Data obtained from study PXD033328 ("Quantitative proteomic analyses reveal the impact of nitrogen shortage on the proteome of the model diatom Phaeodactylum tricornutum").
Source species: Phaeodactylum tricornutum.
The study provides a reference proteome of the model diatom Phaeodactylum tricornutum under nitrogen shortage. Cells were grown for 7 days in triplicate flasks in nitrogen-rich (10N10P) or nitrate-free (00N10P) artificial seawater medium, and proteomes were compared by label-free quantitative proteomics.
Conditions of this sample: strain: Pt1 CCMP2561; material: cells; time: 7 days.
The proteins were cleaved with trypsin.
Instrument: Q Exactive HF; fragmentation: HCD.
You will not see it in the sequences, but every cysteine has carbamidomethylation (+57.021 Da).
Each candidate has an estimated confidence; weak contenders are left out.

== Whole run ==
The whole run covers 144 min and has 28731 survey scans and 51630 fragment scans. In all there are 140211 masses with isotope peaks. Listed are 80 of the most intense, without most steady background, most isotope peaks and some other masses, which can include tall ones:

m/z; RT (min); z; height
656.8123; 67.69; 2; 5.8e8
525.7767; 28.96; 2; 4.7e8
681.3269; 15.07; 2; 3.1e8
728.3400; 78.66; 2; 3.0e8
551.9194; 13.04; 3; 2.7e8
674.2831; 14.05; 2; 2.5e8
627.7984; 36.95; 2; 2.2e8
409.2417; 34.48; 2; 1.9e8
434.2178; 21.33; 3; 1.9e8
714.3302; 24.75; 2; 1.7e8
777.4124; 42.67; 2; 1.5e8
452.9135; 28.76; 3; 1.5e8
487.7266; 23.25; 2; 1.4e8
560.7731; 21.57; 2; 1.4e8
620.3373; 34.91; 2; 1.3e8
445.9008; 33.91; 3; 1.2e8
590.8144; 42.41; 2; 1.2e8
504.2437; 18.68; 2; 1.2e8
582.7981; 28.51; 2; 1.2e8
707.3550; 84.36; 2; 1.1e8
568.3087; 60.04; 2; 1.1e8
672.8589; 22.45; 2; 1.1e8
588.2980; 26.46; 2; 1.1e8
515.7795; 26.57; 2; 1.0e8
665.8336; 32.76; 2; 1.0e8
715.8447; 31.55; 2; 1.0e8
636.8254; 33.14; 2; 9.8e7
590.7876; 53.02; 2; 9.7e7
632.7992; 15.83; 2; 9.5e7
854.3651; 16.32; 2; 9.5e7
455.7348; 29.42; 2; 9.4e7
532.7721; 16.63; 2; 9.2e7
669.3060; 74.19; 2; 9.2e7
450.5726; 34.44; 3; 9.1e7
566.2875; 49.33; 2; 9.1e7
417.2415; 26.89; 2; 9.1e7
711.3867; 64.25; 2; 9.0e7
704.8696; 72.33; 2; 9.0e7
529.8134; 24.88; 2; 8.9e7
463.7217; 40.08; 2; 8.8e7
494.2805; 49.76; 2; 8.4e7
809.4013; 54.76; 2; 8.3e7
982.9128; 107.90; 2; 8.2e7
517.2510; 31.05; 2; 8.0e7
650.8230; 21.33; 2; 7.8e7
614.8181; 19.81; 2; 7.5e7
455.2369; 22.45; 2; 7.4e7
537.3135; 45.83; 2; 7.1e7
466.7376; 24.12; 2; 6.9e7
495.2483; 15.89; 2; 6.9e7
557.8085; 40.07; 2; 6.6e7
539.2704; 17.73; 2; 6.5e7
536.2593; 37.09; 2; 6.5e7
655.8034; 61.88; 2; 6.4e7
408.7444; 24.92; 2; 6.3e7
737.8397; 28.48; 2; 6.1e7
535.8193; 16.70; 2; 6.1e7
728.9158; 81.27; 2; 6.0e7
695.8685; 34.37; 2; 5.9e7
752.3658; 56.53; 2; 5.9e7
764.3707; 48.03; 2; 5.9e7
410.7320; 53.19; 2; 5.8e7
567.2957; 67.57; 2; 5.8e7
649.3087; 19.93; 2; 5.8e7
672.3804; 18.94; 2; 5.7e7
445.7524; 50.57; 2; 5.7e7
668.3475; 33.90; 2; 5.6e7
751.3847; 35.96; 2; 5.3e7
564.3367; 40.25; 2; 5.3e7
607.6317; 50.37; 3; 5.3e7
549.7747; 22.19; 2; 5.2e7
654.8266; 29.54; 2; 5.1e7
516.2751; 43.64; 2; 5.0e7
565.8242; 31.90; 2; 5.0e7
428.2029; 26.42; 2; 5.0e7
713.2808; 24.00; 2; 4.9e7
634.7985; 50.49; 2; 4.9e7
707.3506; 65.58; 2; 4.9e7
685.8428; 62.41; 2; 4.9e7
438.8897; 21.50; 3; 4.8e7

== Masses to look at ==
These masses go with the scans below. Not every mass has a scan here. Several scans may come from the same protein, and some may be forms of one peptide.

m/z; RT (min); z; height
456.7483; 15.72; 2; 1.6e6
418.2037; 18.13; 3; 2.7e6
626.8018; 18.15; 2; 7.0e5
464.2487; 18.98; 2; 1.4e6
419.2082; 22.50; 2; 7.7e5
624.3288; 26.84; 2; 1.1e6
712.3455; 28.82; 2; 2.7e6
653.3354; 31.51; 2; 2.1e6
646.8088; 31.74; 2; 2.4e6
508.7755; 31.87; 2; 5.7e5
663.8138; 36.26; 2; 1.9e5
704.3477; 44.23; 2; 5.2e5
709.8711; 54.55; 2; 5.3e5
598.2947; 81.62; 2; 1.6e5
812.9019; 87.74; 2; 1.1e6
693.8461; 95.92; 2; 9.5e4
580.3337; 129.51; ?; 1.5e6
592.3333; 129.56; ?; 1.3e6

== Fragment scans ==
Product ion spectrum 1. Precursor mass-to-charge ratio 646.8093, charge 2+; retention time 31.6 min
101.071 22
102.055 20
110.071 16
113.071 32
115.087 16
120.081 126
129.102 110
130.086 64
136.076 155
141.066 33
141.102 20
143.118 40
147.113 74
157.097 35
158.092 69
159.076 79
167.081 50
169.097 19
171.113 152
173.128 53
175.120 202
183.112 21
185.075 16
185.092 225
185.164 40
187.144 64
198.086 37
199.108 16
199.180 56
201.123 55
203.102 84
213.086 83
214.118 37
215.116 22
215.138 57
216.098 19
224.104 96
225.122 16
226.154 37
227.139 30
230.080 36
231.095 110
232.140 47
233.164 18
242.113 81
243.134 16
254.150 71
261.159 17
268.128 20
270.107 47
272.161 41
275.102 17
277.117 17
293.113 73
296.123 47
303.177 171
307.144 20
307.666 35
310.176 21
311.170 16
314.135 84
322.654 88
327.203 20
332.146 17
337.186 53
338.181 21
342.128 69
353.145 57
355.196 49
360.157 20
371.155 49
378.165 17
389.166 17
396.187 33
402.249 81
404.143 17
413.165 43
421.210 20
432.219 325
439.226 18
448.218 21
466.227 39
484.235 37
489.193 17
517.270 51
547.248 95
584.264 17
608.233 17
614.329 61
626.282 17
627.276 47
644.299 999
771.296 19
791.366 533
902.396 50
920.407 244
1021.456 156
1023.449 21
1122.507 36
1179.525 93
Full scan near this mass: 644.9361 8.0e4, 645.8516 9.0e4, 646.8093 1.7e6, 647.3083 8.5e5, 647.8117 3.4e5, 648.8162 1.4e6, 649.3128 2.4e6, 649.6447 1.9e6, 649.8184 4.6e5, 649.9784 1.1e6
What it could be:
1. LGTTEFPDEAGR	secure
Annotation: imm E at 102.055, imm F at 120.081, internal GT-H2O at 141.066, a2 at 143.118, y1-NH3 at 158.092, internal GT at 159.076, b2 at 171.113, y1 at 175.120, internal PD-CO at 185.092, internal TT at 203.102, internal PD at 213.086, y2-NH3 at 215.116, internal TE at 231.095, y2 at 232.140, b3-H2O at 254.150, b3 at 272.161, internal EF at 277.117, y3 at 303.177, internal TTE-H2O at 314.135, y6²⁺ at 322.654, internal TTE at 332.146, internal PDE at 342.128, b4-H2O at 355.196, internal FPD at 360.157, internal TEF at 378.165, internal GTTE at 389.166, y7²⁺ at 396.187, internal PDEA at 413.165, y4 at 432.219, b5-H2O at 484.235, y5 at 547.248, y6-H2O at 626.282, y6-NH3 at 627.276, y6 at 644.299, y7 at 791.366, y8-H2O at 902.396, y8 at 920.407, y9 at 1021.456, y10 at 1122.507, y11 at 1179.525

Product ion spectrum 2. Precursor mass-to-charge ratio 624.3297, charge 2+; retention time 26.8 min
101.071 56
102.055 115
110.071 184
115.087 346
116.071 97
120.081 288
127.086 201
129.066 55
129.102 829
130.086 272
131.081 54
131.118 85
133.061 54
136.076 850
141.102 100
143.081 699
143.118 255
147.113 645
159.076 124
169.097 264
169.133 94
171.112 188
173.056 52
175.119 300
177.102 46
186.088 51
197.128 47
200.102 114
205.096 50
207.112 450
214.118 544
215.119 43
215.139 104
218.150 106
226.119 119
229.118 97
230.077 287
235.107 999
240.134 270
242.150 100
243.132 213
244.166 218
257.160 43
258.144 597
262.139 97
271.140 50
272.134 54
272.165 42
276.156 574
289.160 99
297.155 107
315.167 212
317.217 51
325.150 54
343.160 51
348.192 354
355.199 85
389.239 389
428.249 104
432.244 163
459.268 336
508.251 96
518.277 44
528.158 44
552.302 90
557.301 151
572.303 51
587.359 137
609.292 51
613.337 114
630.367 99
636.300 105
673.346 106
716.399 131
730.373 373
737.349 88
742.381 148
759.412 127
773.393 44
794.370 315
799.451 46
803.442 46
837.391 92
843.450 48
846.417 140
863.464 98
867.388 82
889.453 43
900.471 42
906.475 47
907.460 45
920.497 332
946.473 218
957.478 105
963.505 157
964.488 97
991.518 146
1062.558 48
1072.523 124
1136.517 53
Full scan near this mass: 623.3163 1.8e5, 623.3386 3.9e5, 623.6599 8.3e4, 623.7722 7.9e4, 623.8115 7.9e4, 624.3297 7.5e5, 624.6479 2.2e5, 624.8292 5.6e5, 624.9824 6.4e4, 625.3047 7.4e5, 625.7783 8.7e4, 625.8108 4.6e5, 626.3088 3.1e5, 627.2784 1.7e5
What it could be: no reliable match

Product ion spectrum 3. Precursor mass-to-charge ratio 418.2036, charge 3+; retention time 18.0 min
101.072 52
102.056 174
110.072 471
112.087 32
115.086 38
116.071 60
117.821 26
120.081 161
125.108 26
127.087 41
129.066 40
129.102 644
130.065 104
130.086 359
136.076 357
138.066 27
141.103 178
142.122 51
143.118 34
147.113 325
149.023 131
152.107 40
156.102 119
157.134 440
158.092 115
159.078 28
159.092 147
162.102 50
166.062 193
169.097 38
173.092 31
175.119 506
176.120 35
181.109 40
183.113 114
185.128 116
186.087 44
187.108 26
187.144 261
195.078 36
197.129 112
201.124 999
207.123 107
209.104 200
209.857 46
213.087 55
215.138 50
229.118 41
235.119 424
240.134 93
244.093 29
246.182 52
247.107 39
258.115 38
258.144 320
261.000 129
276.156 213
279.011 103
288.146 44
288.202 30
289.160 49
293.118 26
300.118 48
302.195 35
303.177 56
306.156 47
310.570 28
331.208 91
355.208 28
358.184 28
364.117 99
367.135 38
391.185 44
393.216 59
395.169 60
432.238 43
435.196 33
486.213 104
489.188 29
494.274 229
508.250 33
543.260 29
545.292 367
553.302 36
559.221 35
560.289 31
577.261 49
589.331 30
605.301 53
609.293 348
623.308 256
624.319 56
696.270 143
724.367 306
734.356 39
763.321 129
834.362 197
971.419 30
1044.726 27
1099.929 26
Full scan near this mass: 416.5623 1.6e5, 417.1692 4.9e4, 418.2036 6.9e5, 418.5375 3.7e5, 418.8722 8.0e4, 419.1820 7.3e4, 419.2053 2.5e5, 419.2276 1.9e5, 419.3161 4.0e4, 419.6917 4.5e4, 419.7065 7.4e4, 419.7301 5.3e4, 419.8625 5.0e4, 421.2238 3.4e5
What it could be:
1. LAPHAGEWDEK	secure
Annotation: imm E at 102.056, imm H at 110.072, y1-H2O at 129.102, y1-NH3 at 130.086, y1 at 147.113, a2 at 157.134, imm W at 159.092, b2 at 185.128, y2-H2O at 258.144, y2 at 276.156, internal APH at 306.156, y3 at 391.185, internal HAGE at 395.169, y8²⁺ at 486.213, y4 at 577.261, y6 at 763.321, y7 at 834.362, y8 at 971.419

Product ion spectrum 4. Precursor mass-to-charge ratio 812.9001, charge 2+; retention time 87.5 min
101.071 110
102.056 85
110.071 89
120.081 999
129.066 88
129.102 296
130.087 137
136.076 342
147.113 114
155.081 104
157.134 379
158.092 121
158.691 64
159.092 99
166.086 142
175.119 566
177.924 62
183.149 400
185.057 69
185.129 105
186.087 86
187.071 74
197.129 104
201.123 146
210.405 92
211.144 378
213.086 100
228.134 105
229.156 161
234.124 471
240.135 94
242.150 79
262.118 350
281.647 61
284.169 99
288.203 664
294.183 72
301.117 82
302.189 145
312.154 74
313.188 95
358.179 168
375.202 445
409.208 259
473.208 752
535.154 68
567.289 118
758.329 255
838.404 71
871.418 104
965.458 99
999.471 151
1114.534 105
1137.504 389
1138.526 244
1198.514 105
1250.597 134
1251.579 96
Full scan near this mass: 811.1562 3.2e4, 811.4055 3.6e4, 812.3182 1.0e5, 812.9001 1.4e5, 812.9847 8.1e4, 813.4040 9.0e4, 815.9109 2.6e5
What it could be:
1. NFLLGDQFSEADLR	probable
Annotation: imm Q at 101.071, imm E at 102.056, imm F at 120.081, y1-NH3 at 158.092, y1 at 175.119, a2 at 234.124, b2 at 262.118, y2 at 288.203, b3-NH3 at 358.179, b3 at 375.202, y8 at 965.458, y10 at 1137.504, y11 at 1250.597

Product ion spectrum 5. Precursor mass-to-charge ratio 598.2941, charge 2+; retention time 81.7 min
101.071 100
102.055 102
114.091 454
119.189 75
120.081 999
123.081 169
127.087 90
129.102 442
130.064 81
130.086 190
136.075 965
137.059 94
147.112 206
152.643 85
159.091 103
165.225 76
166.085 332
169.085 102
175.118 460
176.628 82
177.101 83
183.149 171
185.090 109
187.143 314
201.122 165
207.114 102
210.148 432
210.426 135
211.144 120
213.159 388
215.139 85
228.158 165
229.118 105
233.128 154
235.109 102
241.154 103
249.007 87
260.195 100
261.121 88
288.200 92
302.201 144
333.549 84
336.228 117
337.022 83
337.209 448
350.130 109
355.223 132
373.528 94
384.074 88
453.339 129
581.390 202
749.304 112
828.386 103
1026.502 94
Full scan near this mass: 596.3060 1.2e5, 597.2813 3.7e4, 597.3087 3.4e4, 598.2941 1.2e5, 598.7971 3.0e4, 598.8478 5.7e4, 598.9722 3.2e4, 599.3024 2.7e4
What it could be: unidentified

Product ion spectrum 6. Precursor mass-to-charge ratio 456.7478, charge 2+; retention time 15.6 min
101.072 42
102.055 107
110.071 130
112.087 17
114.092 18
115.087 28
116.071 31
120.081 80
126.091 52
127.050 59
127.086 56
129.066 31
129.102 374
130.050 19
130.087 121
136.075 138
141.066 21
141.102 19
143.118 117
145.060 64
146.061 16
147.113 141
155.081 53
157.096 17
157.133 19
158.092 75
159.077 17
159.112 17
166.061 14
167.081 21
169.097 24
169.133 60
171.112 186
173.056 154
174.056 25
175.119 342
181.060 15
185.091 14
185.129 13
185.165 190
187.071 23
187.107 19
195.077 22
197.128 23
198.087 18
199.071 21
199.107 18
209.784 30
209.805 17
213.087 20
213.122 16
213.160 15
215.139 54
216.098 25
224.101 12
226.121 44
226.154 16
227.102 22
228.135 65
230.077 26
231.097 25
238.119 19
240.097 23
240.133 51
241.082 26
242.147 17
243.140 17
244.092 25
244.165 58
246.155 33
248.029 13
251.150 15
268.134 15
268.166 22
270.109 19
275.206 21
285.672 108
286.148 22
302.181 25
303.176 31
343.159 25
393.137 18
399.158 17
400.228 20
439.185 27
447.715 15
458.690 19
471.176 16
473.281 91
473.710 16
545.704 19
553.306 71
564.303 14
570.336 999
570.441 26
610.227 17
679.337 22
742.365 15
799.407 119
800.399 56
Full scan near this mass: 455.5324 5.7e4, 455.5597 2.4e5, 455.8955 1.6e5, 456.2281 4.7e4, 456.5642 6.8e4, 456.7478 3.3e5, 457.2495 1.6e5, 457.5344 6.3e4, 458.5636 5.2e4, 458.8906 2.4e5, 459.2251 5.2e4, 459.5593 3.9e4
What it could be:
1. LGGDPGIQR	secure
Annotation: imm Q at 101.072, imm R-NH3 at 112.087, a2 at 143.118, y1-NH3 at 158.092, b2 at 171.112, y1 at 175.119, b3 at 228.135, internal GGD at 230.077, internal PGI at 268.166, internal GDP at 270.109, y5²⁺ at 285.672, y2-NH3 at 286.148, y2 at 303.176, b4 at 343.159, y4 at 473.281, y5-NH3 at 553.306, y5 at 570.336, y8 at 799.407

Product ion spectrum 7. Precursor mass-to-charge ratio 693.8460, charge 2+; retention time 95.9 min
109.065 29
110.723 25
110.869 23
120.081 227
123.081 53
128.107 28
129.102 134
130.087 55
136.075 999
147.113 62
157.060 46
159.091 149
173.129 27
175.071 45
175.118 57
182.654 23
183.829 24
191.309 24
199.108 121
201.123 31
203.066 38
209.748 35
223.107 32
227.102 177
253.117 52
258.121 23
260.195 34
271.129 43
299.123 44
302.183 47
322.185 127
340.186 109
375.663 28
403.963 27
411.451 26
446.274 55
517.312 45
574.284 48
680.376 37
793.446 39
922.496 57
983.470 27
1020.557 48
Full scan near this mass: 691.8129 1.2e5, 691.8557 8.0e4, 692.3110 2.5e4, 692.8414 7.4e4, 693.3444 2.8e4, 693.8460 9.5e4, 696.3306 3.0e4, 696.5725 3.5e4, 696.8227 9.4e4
What it could be:
1. SDYPEIYAWLK as its M+2 isotope	secure
Annotation: y1-H2O at 129.102, y1-NH3 at 130.087, imm Y at 136.075, y1 at 147.113, imm W at 159.091, a2 at 175.071, internal PE-CO at 199.108, b2 at 203.066, internal PE at 227.102, internal AW at 258.121, y2 at 260.195, internal PEI at 340.186, y3 at 446.274, y4 at 517.312, internal PEIYA at 574.284, y5 at 680.376, y6 at 793.446, y7 at 922.496

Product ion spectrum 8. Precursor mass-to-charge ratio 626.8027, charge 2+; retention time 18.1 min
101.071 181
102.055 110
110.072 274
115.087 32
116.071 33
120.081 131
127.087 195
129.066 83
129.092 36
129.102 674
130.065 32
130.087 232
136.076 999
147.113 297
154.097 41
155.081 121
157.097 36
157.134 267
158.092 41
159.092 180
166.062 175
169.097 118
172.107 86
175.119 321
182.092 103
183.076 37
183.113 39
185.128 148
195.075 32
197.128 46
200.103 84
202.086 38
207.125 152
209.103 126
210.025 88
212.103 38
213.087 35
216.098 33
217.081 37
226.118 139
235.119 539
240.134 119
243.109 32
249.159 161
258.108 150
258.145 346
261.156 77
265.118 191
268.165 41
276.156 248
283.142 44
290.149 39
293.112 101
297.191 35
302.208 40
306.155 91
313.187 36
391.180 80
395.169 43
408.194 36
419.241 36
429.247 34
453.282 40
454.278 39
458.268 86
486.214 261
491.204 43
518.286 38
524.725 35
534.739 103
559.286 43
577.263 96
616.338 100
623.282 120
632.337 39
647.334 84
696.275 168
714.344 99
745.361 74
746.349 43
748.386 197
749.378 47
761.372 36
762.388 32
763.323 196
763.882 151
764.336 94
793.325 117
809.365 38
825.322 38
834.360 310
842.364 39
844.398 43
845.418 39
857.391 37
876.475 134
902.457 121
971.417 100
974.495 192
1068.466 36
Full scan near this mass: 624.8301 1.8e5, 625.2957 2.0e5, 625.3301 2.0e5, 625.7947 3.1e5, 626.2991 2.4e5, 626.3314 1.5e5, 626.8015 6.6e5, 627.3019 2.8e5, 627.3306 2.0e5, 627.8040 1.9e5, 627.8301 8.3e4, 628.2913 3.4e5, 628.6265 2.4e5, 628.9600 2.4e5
Same neutral mass as scan 3, at another charge and at about the same time. Shared peaks include scan 3's y1, y2, y3, y4, y6, y7, y8 and y8²⁺.
What it could be:
1. LAPHAGEWDEK	secure
Annotation: imm E at 102.055, imm H at 110.072, y1-H2O at 129.102, y1-NH3 at 130.087, y1 at 147.113, a2 at 157.134, imm W at 159.092, b2 at 185.128, internal AGE at 258.108, y2-H2O at 258.145, y2 at 276.156, internal APH at 306.155, y3 at 391.180, internal HAGE at 395.169, b4 at 419.241, y8²⁺ at 486.214, y9²⁺ at 534.739, y4 at 577.263, y6 at 763.323, y7 at 834.360, b8-H2O at 844.398, y8 at 971.417, y9 at 1068.466

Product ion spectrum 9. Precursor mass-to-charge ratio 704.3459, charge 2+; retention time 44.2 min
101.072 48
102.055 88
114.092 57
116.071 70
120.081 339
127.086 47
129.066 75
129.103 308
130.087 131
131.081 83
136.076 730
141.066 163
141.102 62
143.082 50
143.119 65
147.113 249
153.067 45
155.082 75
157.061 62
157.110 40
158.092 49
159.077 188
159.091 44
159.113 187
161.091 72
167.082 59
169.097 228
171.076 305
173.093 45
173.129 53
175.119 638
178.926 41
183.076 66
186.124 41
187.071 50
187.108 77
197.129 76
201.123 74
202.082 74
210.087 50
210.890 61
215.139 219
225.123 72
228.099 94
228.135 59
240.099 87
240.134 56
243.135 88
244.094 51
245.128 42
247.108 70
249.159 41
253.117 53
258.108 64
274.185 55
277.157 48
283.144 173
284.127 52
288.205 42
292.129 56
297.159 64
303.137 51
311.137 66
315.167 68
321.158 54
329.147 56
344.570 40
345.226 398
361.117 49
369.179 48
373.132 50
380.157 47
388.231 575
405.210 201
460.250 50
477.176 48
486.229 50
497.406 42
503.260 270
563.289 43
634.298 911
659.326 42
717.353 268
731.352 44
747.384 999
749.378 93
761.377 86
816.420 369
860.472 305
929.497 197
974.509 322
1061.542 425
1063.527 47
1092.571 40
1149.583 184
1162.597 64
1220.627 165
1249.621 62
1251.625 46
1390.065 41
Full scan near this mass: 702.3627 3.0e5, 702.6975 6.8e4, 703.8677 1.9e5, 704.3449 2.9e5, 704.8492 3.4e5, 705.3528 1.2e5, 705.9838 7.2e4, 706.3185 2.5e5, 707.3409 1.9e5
What it could be:
1. ASSTSNLIMDNVR	secure
Annotation: a2 at 131.081, b2-H2O at 141.066, y1-H2O at 157.110, y1-NH3 at 158.092, b2 at 159.077, y1 at 175.119, b3-H2O at 228.099, y2 at 274.185, internal SNL at 315.167, b4-H2O at 329.147, internal MDN at 361.117, y3 at 388.231, y4-NH3 at 486.229, y4 at 503.260, y5 at 634.298, y6 at 747.384, y7 at 860.472, y8 at 974.509, y9 at 1061.542, y10 at 1162.597, y11 at 1249.621

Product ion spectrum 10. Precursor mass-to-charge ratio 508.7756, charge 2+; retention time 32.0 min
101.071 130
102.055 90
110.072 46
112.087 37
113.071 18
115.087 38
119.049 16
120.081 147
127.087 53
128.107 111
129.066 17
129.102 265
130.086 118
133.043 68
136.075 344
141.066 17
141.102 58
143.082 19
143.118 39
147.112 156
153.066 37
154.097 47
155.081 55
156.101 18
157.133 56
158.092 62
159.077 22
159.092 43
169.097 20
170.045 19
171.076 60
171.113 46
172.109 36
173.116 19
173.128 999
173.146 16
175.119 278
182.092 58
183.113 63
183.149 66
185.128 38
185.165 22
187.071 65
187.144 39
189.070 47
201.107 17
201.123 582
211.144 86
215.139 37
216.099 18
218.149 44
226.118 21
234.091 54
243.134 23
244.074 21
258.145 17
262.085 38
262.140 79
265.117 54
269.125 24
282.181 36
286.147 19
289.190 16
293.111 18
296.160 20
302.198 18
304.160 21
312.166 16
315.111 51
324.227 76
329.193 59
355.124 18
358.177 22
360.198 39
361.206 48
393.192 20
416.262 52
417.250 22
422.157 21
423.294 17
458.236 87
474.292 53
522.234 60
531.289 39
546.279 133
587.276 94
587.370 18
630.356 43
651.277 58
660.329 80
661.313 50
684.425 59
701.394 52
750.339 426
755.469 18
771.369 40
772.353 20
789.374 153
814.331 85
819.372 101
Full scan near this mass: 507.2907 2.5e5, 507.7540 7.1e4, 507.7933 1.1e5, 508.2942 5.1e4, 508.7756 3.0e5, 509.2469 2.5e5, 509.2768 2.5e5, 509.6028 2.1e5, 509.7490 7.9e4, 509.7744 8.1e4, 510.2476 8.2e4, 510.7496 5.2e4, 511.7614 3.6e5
What it could be:
1. CTAPLLVDK	probable
Annotation: y1-H2O at 129.102, y1-NH3 at 130.086, a1 at 133.043, y1 at 147.112, a2 at 234.091, b2-H2O at 244.074, b2 at 262.085, y2 at 262.140, b3-H2O at 315.111, y3 at 361.206, y4 at 474.292, y5 at 587.370, y6 at 684.425, y7 at 755.469
Looks chimeric with: QAIAVDLQR (2+, m/z 507.29): y1 at 175.119, y3 at 416.262, y4 at 531.289, y5 at 630.356, y6 at 701.394

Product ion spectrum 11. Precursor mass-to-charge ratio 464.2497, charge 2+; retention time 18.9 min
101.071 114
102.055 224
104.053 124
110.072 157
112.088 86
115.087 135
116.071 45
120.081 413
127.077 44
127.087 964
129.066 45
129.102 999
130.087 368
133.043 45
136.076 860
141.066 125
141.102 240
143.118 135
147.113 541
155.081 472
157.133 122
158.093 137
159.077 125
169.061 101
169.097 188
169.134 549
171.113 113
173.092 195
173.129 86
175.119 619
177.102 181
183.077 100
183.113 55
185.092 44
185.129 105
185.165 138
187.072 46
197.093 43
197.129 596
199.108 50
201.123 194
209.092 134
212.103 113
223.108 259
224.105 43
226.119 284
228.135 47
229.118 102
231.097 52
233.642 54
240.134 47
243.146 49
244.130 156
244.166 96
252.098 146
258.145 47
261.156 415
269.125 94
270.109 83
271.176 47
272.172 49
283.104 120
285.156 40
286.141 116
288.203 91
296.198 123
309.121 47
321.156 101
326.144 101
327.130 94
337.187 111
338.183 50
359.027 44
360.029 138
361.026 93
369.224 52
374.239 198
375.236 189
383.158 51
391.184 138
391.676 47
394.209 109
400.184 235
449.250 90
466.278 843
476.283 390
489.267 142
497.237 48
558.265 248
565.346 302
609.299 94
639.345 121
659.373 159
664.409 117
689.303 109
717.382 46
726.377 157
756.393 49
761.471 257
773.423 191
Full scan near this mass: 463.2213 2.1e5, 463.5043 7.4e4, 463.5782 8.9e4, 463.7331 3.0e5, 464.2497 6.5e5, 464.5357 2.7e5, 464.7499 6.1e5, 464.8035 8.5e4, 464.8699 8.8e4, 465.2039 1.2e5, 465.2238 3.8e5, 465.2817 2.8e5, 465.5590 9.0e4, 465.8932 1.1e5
What it could be:
1. GPNGLDINK	secure
Annotation: a2 at 127.087, y1-H2O at 129.102, y1-NH3 at 130.087, y1 at 147.113, b2 at 155.081, y2-H2O at 243.146, y2-NH3 at 244.130, b3-NH3 at 252.098, y2 at 261.156, b3 at 269.125, internal NGL at 285.156, internal GLD at 286.141, b4-NH3 at 309.121, b4 at 326.144, y3 at 374.239, internal NGLD at 400.184, y4 at 489.267, internal PNGLD at 497.237, y6 at 659.373, y7-NH3 at 756.393

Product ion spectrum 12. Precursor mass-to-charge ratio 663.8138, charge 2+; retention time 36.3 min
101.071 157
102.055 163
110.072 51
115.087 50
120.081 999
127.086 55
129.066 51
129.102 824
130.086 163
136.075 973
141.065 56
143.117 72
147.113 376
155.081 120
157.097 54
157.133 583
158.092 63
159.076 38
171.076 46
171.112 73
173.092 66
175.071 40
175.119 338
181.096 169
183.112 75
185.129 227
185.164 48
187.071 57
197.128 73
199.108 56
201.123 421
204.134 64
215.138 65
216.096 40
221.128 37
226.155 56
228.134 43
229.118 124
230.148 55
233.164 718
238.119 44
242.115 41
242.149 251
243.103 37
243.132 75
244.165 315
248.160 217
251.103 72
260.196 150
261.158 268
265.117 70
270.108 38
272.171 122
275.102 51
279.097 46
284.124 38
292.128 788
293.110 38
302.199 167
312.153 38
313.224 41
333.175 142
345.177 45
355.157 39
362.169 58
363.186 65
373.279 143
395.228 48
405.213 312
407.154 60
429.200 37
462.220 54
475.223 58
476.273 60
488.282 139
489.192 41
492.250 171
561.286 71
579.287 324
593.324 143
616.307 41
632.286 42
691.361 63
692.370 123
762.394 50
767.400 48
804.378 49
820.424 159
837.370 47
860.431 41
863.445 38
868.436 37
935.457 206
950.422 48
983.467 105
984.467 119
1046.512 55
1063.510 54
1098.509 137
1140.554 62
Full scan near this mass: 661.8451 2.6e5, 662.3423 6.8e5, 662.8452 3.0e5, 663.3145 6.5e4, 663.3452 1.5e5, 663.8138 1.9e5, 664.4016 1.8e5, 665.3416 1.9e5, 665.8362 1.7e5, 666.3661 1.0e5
What it could be:
1. EVYDQLSPGYR	probable
Annotation: imm Q at 101.071, a1 at 102.055, imm Y at 136.075, y1-NH3 at 158.092, y1 at 175.119, a2 at 201.123, b2 at 229.118, internal SPG at 242.115, internal YDQ at 407.154, y4-NH3 at 475.223, b4-H2O at 489.192, y4 at 492.250, y5 at 579.287, y6 at 692.370, y7 at 820.424, y8 at 935.457, y9 at 1098.509
Looks chimeric with: AIGVDTSSPTFTK (2+, m/z 662.34): y1 at 147.113, b2 at 185.129, b3 at 242.149, y2 at 248.160, y3 at 395.228, y5 at 593.324, y8 at 868.436, y9 at 983.467

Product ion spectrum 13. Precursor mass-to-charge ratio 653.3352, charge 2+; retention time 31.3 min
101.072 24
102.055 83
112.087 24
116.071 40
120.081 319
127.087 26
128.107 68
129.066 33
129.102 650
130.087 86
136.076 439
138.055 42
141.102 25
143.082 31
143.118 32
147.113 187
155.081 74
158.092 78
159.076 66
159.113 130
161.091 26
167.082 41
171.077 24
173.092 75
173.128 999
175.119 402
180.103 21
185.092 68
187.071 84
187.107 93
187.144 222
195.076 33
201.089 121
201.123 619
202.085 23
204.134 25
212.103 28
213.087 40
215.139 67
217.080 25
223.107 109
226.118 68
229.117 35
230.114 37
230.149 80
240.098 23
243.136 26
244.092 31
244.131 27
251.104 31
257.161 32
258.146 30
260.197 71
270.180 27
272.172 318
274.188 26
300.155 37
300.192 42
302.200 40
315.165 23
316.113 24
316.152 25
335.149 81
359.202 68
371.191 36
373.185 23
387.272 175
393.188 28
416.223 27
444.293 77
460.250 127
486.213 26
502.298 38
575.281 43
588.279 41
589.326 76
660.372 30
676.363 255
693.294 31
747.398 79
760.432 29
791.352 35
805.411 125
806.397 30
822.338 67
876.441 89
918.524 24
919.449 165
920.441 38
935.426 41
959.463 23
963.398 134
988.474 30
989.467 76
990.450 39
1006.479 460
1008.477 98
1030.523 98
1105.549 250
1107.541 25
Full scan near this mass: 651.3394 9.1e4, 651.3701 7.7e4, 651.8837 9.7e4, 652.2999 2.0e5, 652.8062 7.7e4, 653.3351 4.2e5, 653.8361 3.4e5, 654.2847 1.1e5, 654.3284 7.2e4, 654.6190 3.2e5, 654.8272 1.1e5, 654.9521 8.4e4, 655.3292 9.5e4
What it could be:
1. SIVSNESSDIVR	secure
Annotation: imm E at 102.055, imm R-NH3 at 112.087, y1-NH3 at 158.092, a2 at 173.128, y1 at 175.119, b2 at 201.123, y2-NH3 at 257.161, y2 at 274.188, b3 at 300.192, internal SDI at 316.152, y3 at 387.272, y4 at 502.298, y5 at 589.326, y6 at 676.363, y7 at 805.411, y8 at 919.449, y9-H2O at 988.474, y9 at 1006.479, y10 at 1105.549

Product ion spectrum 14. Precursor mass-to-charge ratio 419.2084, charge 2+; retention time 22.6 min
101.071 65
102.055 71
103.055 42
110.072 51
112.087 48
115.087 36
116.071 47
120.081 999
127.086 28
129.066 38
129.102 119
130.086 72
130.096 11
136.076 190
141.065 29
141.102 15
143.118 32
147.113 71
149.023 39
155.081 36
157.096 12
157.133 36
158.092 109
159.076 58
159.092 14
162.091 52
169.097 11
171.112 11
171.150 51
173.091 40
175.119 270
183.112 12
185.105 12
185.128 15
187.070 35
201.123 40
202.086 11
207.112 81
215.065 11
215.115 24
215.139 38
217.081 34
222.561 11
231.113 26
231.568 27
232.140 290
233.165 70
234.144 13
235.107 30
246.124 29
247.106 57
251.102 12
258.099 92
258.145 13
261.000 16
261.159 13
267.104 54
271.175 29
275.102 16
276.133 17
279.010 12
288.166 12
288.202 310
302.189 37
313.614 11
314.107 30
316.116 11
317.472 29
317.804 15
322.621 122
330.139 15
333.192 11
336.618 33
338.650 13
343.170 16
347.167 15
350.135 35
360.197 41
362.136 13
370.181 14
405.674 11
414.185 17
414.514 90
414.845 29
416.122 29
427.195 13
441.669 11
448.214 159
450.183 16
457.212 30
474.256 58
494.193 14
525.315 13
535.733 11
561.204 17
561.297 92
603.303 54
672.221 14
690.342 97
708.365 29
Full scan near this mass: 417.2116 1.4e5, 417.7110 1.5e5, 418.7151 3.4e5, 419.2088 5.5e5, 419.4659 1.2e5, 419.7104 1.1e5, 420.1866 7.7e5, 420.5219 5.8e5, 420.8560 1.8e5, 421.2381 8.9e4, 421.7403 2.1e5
What it could be:
1. FSEADLR	favoured
Annotation: imm E at 102.055, imm R-NH3 at 112.087, imm F at 120.081, y1-NH3 at 158.092, y1 at 175.119, a2 at 207.112, b2 at 235.107, y2-NH3 at 271.175, y2 at 288.202, y5 at 603.303, y6 at 690.342

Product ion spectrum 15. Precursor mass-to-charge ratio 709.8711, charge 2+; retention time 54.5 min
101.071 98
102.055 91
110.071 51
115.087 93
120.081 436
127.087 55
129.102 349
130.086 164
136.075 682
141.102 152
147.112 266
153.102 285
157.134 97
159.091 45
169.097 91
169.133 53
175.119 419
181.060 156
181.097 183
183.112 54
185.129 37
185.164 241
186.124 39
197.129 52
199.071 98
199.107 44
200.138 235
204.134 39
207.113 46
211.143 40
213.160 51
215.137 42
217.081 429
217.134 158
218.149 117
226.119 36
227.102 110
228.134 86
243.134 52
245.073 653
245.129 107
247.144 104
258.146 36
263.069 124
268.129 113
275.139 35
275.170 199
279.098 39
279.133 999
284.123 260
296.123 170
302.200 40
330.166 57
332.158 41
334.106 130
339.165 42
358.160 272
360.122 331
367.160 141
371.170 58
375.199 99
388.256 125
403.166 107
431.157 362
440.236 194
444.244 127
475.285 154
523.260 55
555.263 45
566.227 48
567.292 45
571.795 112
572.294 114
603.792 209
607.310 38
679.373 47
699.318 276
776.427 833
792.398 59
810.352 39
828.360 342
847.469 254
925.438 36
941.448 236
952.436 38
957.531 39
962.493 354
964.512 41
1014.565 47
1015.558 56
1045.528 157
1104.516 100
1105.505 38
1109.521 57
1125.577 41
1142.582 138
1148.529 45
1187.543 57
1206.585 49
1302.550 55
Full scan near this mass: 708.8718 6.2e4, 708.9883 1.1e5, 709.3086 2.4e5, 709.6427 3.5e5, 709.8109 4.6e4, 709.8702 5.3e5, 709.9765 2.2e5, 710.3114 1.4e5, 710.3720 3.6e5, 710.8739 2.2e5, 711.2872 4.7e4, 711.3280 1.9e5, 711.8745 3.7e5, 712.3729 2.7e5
What it could be:
1. IVPM[+15.9949]DAPGFSLGAK	secure
Annotation: imm F at 120.081, y1-H2O at 129.102, y1-NH3 at 130.086, y1 at 147.112, a2 at 185.164, y2-H2O at 200.138, b2 at 213.160, y2 at 218.149, internal APG at 226.119, y3-NH3 at 258.146, y3 at 275.170, internal DAP at 284.123, internal M[+15.9949]DA at 334.106, internal PM[+15.9949]D at 360.122, y4 at 388.256, internal PM[+15.9949]DA at 431.157, y5 at 475.285, y11²⁺ at 555.263, y12-CH4SO²⁺ at 571.795, y12-CH4SO²⁺ iso1 at 572.294, y12²⁺ at 603.792, y7 at 679.373, y8 at 776.427, y9 at 847.469, y10 at 962.493, y11-CH4SO at 1045.528, y11 at 1109.521, y12-CH4SO at 1142.582, y12 at 1206.585

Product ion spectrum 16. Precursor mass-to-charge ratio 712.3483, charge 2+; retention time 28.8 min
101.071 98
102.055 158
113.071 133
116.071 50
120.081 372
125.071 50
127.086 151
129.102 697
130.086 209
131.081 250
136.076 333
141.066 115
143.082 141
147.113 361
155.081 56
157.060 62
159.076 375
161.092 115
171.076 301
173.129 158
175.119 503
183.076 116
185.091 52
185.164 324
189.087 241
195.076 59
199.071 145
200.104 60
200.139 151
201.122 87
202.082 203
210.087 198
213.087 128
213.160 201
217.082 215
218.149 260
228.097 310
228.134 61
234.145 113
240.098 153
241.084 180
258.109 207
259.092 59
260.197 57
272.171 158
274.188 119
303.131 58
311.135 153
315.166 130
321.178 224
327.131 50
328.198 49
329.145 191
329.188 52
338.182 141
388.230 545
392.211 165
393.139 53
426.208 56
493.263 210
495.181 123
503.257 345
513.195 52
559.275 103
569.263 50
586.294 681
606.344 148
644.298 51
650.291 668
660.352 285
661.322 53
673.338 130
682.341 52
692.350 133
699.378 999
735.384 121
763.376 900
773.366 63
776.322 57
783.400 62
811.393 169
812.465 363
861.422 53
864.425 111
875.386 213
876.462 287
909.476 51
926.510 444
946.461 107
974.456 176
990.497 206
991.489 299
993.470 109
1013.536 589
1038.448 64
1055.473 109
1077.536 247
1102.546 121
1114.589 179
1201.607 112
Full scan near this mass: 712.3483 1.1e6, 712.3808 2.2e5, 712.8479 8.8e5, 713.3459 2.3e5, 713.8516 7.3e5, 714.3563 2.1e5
Compared with scan 9, this peptide measures about 16.00 Da heavier. Recurring here: that scan's b2, y1, y2, y3 and y4. Moved by the same mass: scan 9's y5 to 650.291, y6 to 763.376, y7 to 876.462, y8 to 990.497, y9 to 1077.536.
What it could be:
1. ASSTSNLIM[+15.9949]DNVR	secure
Annotation: a2 at 131.081, b2-H2O at 141.066, b2 at 159.076, y1 at 175.119, b3-H2O at 228.097, y2 at 274.188, internal TSN at 303.131, internal SNL at 315.166, b4-H2O at 329.145, y3 at 388.230, y4 at 503.257, y5-CH4SO at 586.294, y5 at 650.291, y6-CH4SO at 699.378, y6 at 763.376, y7-CH4SO at 812.465, y7 at 876.462, y8-CH4SO at 926.510, y8 at 990.497, y9-CH4SO at 1013.536, y9 at 1077.536, y10-CH4SO at 1114.589

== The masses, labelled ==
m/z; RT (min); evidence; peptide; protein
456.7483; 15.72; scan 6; LGGDPGIQR; GST C-terminal domain-containing protein (B7G1M7)
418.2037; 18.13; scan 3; LAPHAGEWDEK; ACD1
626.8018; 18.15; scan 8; LAPHAGEWDEK; ACD1
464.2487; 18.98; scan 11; GPNGLDINK; psbC
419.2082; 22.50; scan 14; FSEADLR (uncertain); GST C-terminal domain-containing protein (B7G1M7), if the peptide is right
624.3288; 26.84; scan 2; unlabelled; -
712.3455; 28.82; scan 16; ASSTSNLIM[+15.9949]DNVR; ACD1
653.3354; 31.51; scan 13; SIVSNESSDIVR; GST C-terminal domain-containing protein (B7G1M7)
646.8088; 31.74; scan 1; LGTTEFPDEAGR; GST C-terminal domain-containing protein (B7G1M7)
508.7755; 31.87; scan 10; CTAPLLVDK; GST C-terminal domain-containing protein (B7G1M7)
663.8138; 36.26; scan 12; EVYDQLSPGYR; GST C-terminal domain-containing protein (B7G1M7)
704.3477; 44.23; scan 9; ASSTSNLIMDNVR; ACD1
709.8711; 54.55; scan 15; IVPM[+15.9949]DAPGFSLGAK; ACD1
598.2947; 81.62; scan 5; unlabelled; -
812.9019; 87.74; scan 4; NFLLGDQFSEADLR; GST C-terminal domain-containing protein (B7G1M7)
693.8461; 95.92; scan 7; SDYPEIYAWLK as its M+2 isotope; GST C-terminal domain-containing protein (B7G1M7)
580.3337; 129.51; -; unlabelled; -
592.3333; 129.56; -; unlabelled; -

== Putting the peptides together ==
- Scans 1, 4, 6, 7, 10, 12 and 13: 7 peptides of GST C-terminal domain-containing protein (PHATRDRAFT_20885, B7G1M7). These scans cover residues 116-127, 189-199, 202-210, 214-225, 232-240, 301-314 and 341-351 of its 398 residues. Scan 14 may belong here too.
- Scans 3, 8, 9, 15 and 16: 3 peptides of Short-chain specific acyl-CoA dehydrogenase, mitochondrial (ACD1, B5Y5R5). These scans cover residues 68-78, 236-249 and 257-269 of its 436 residues.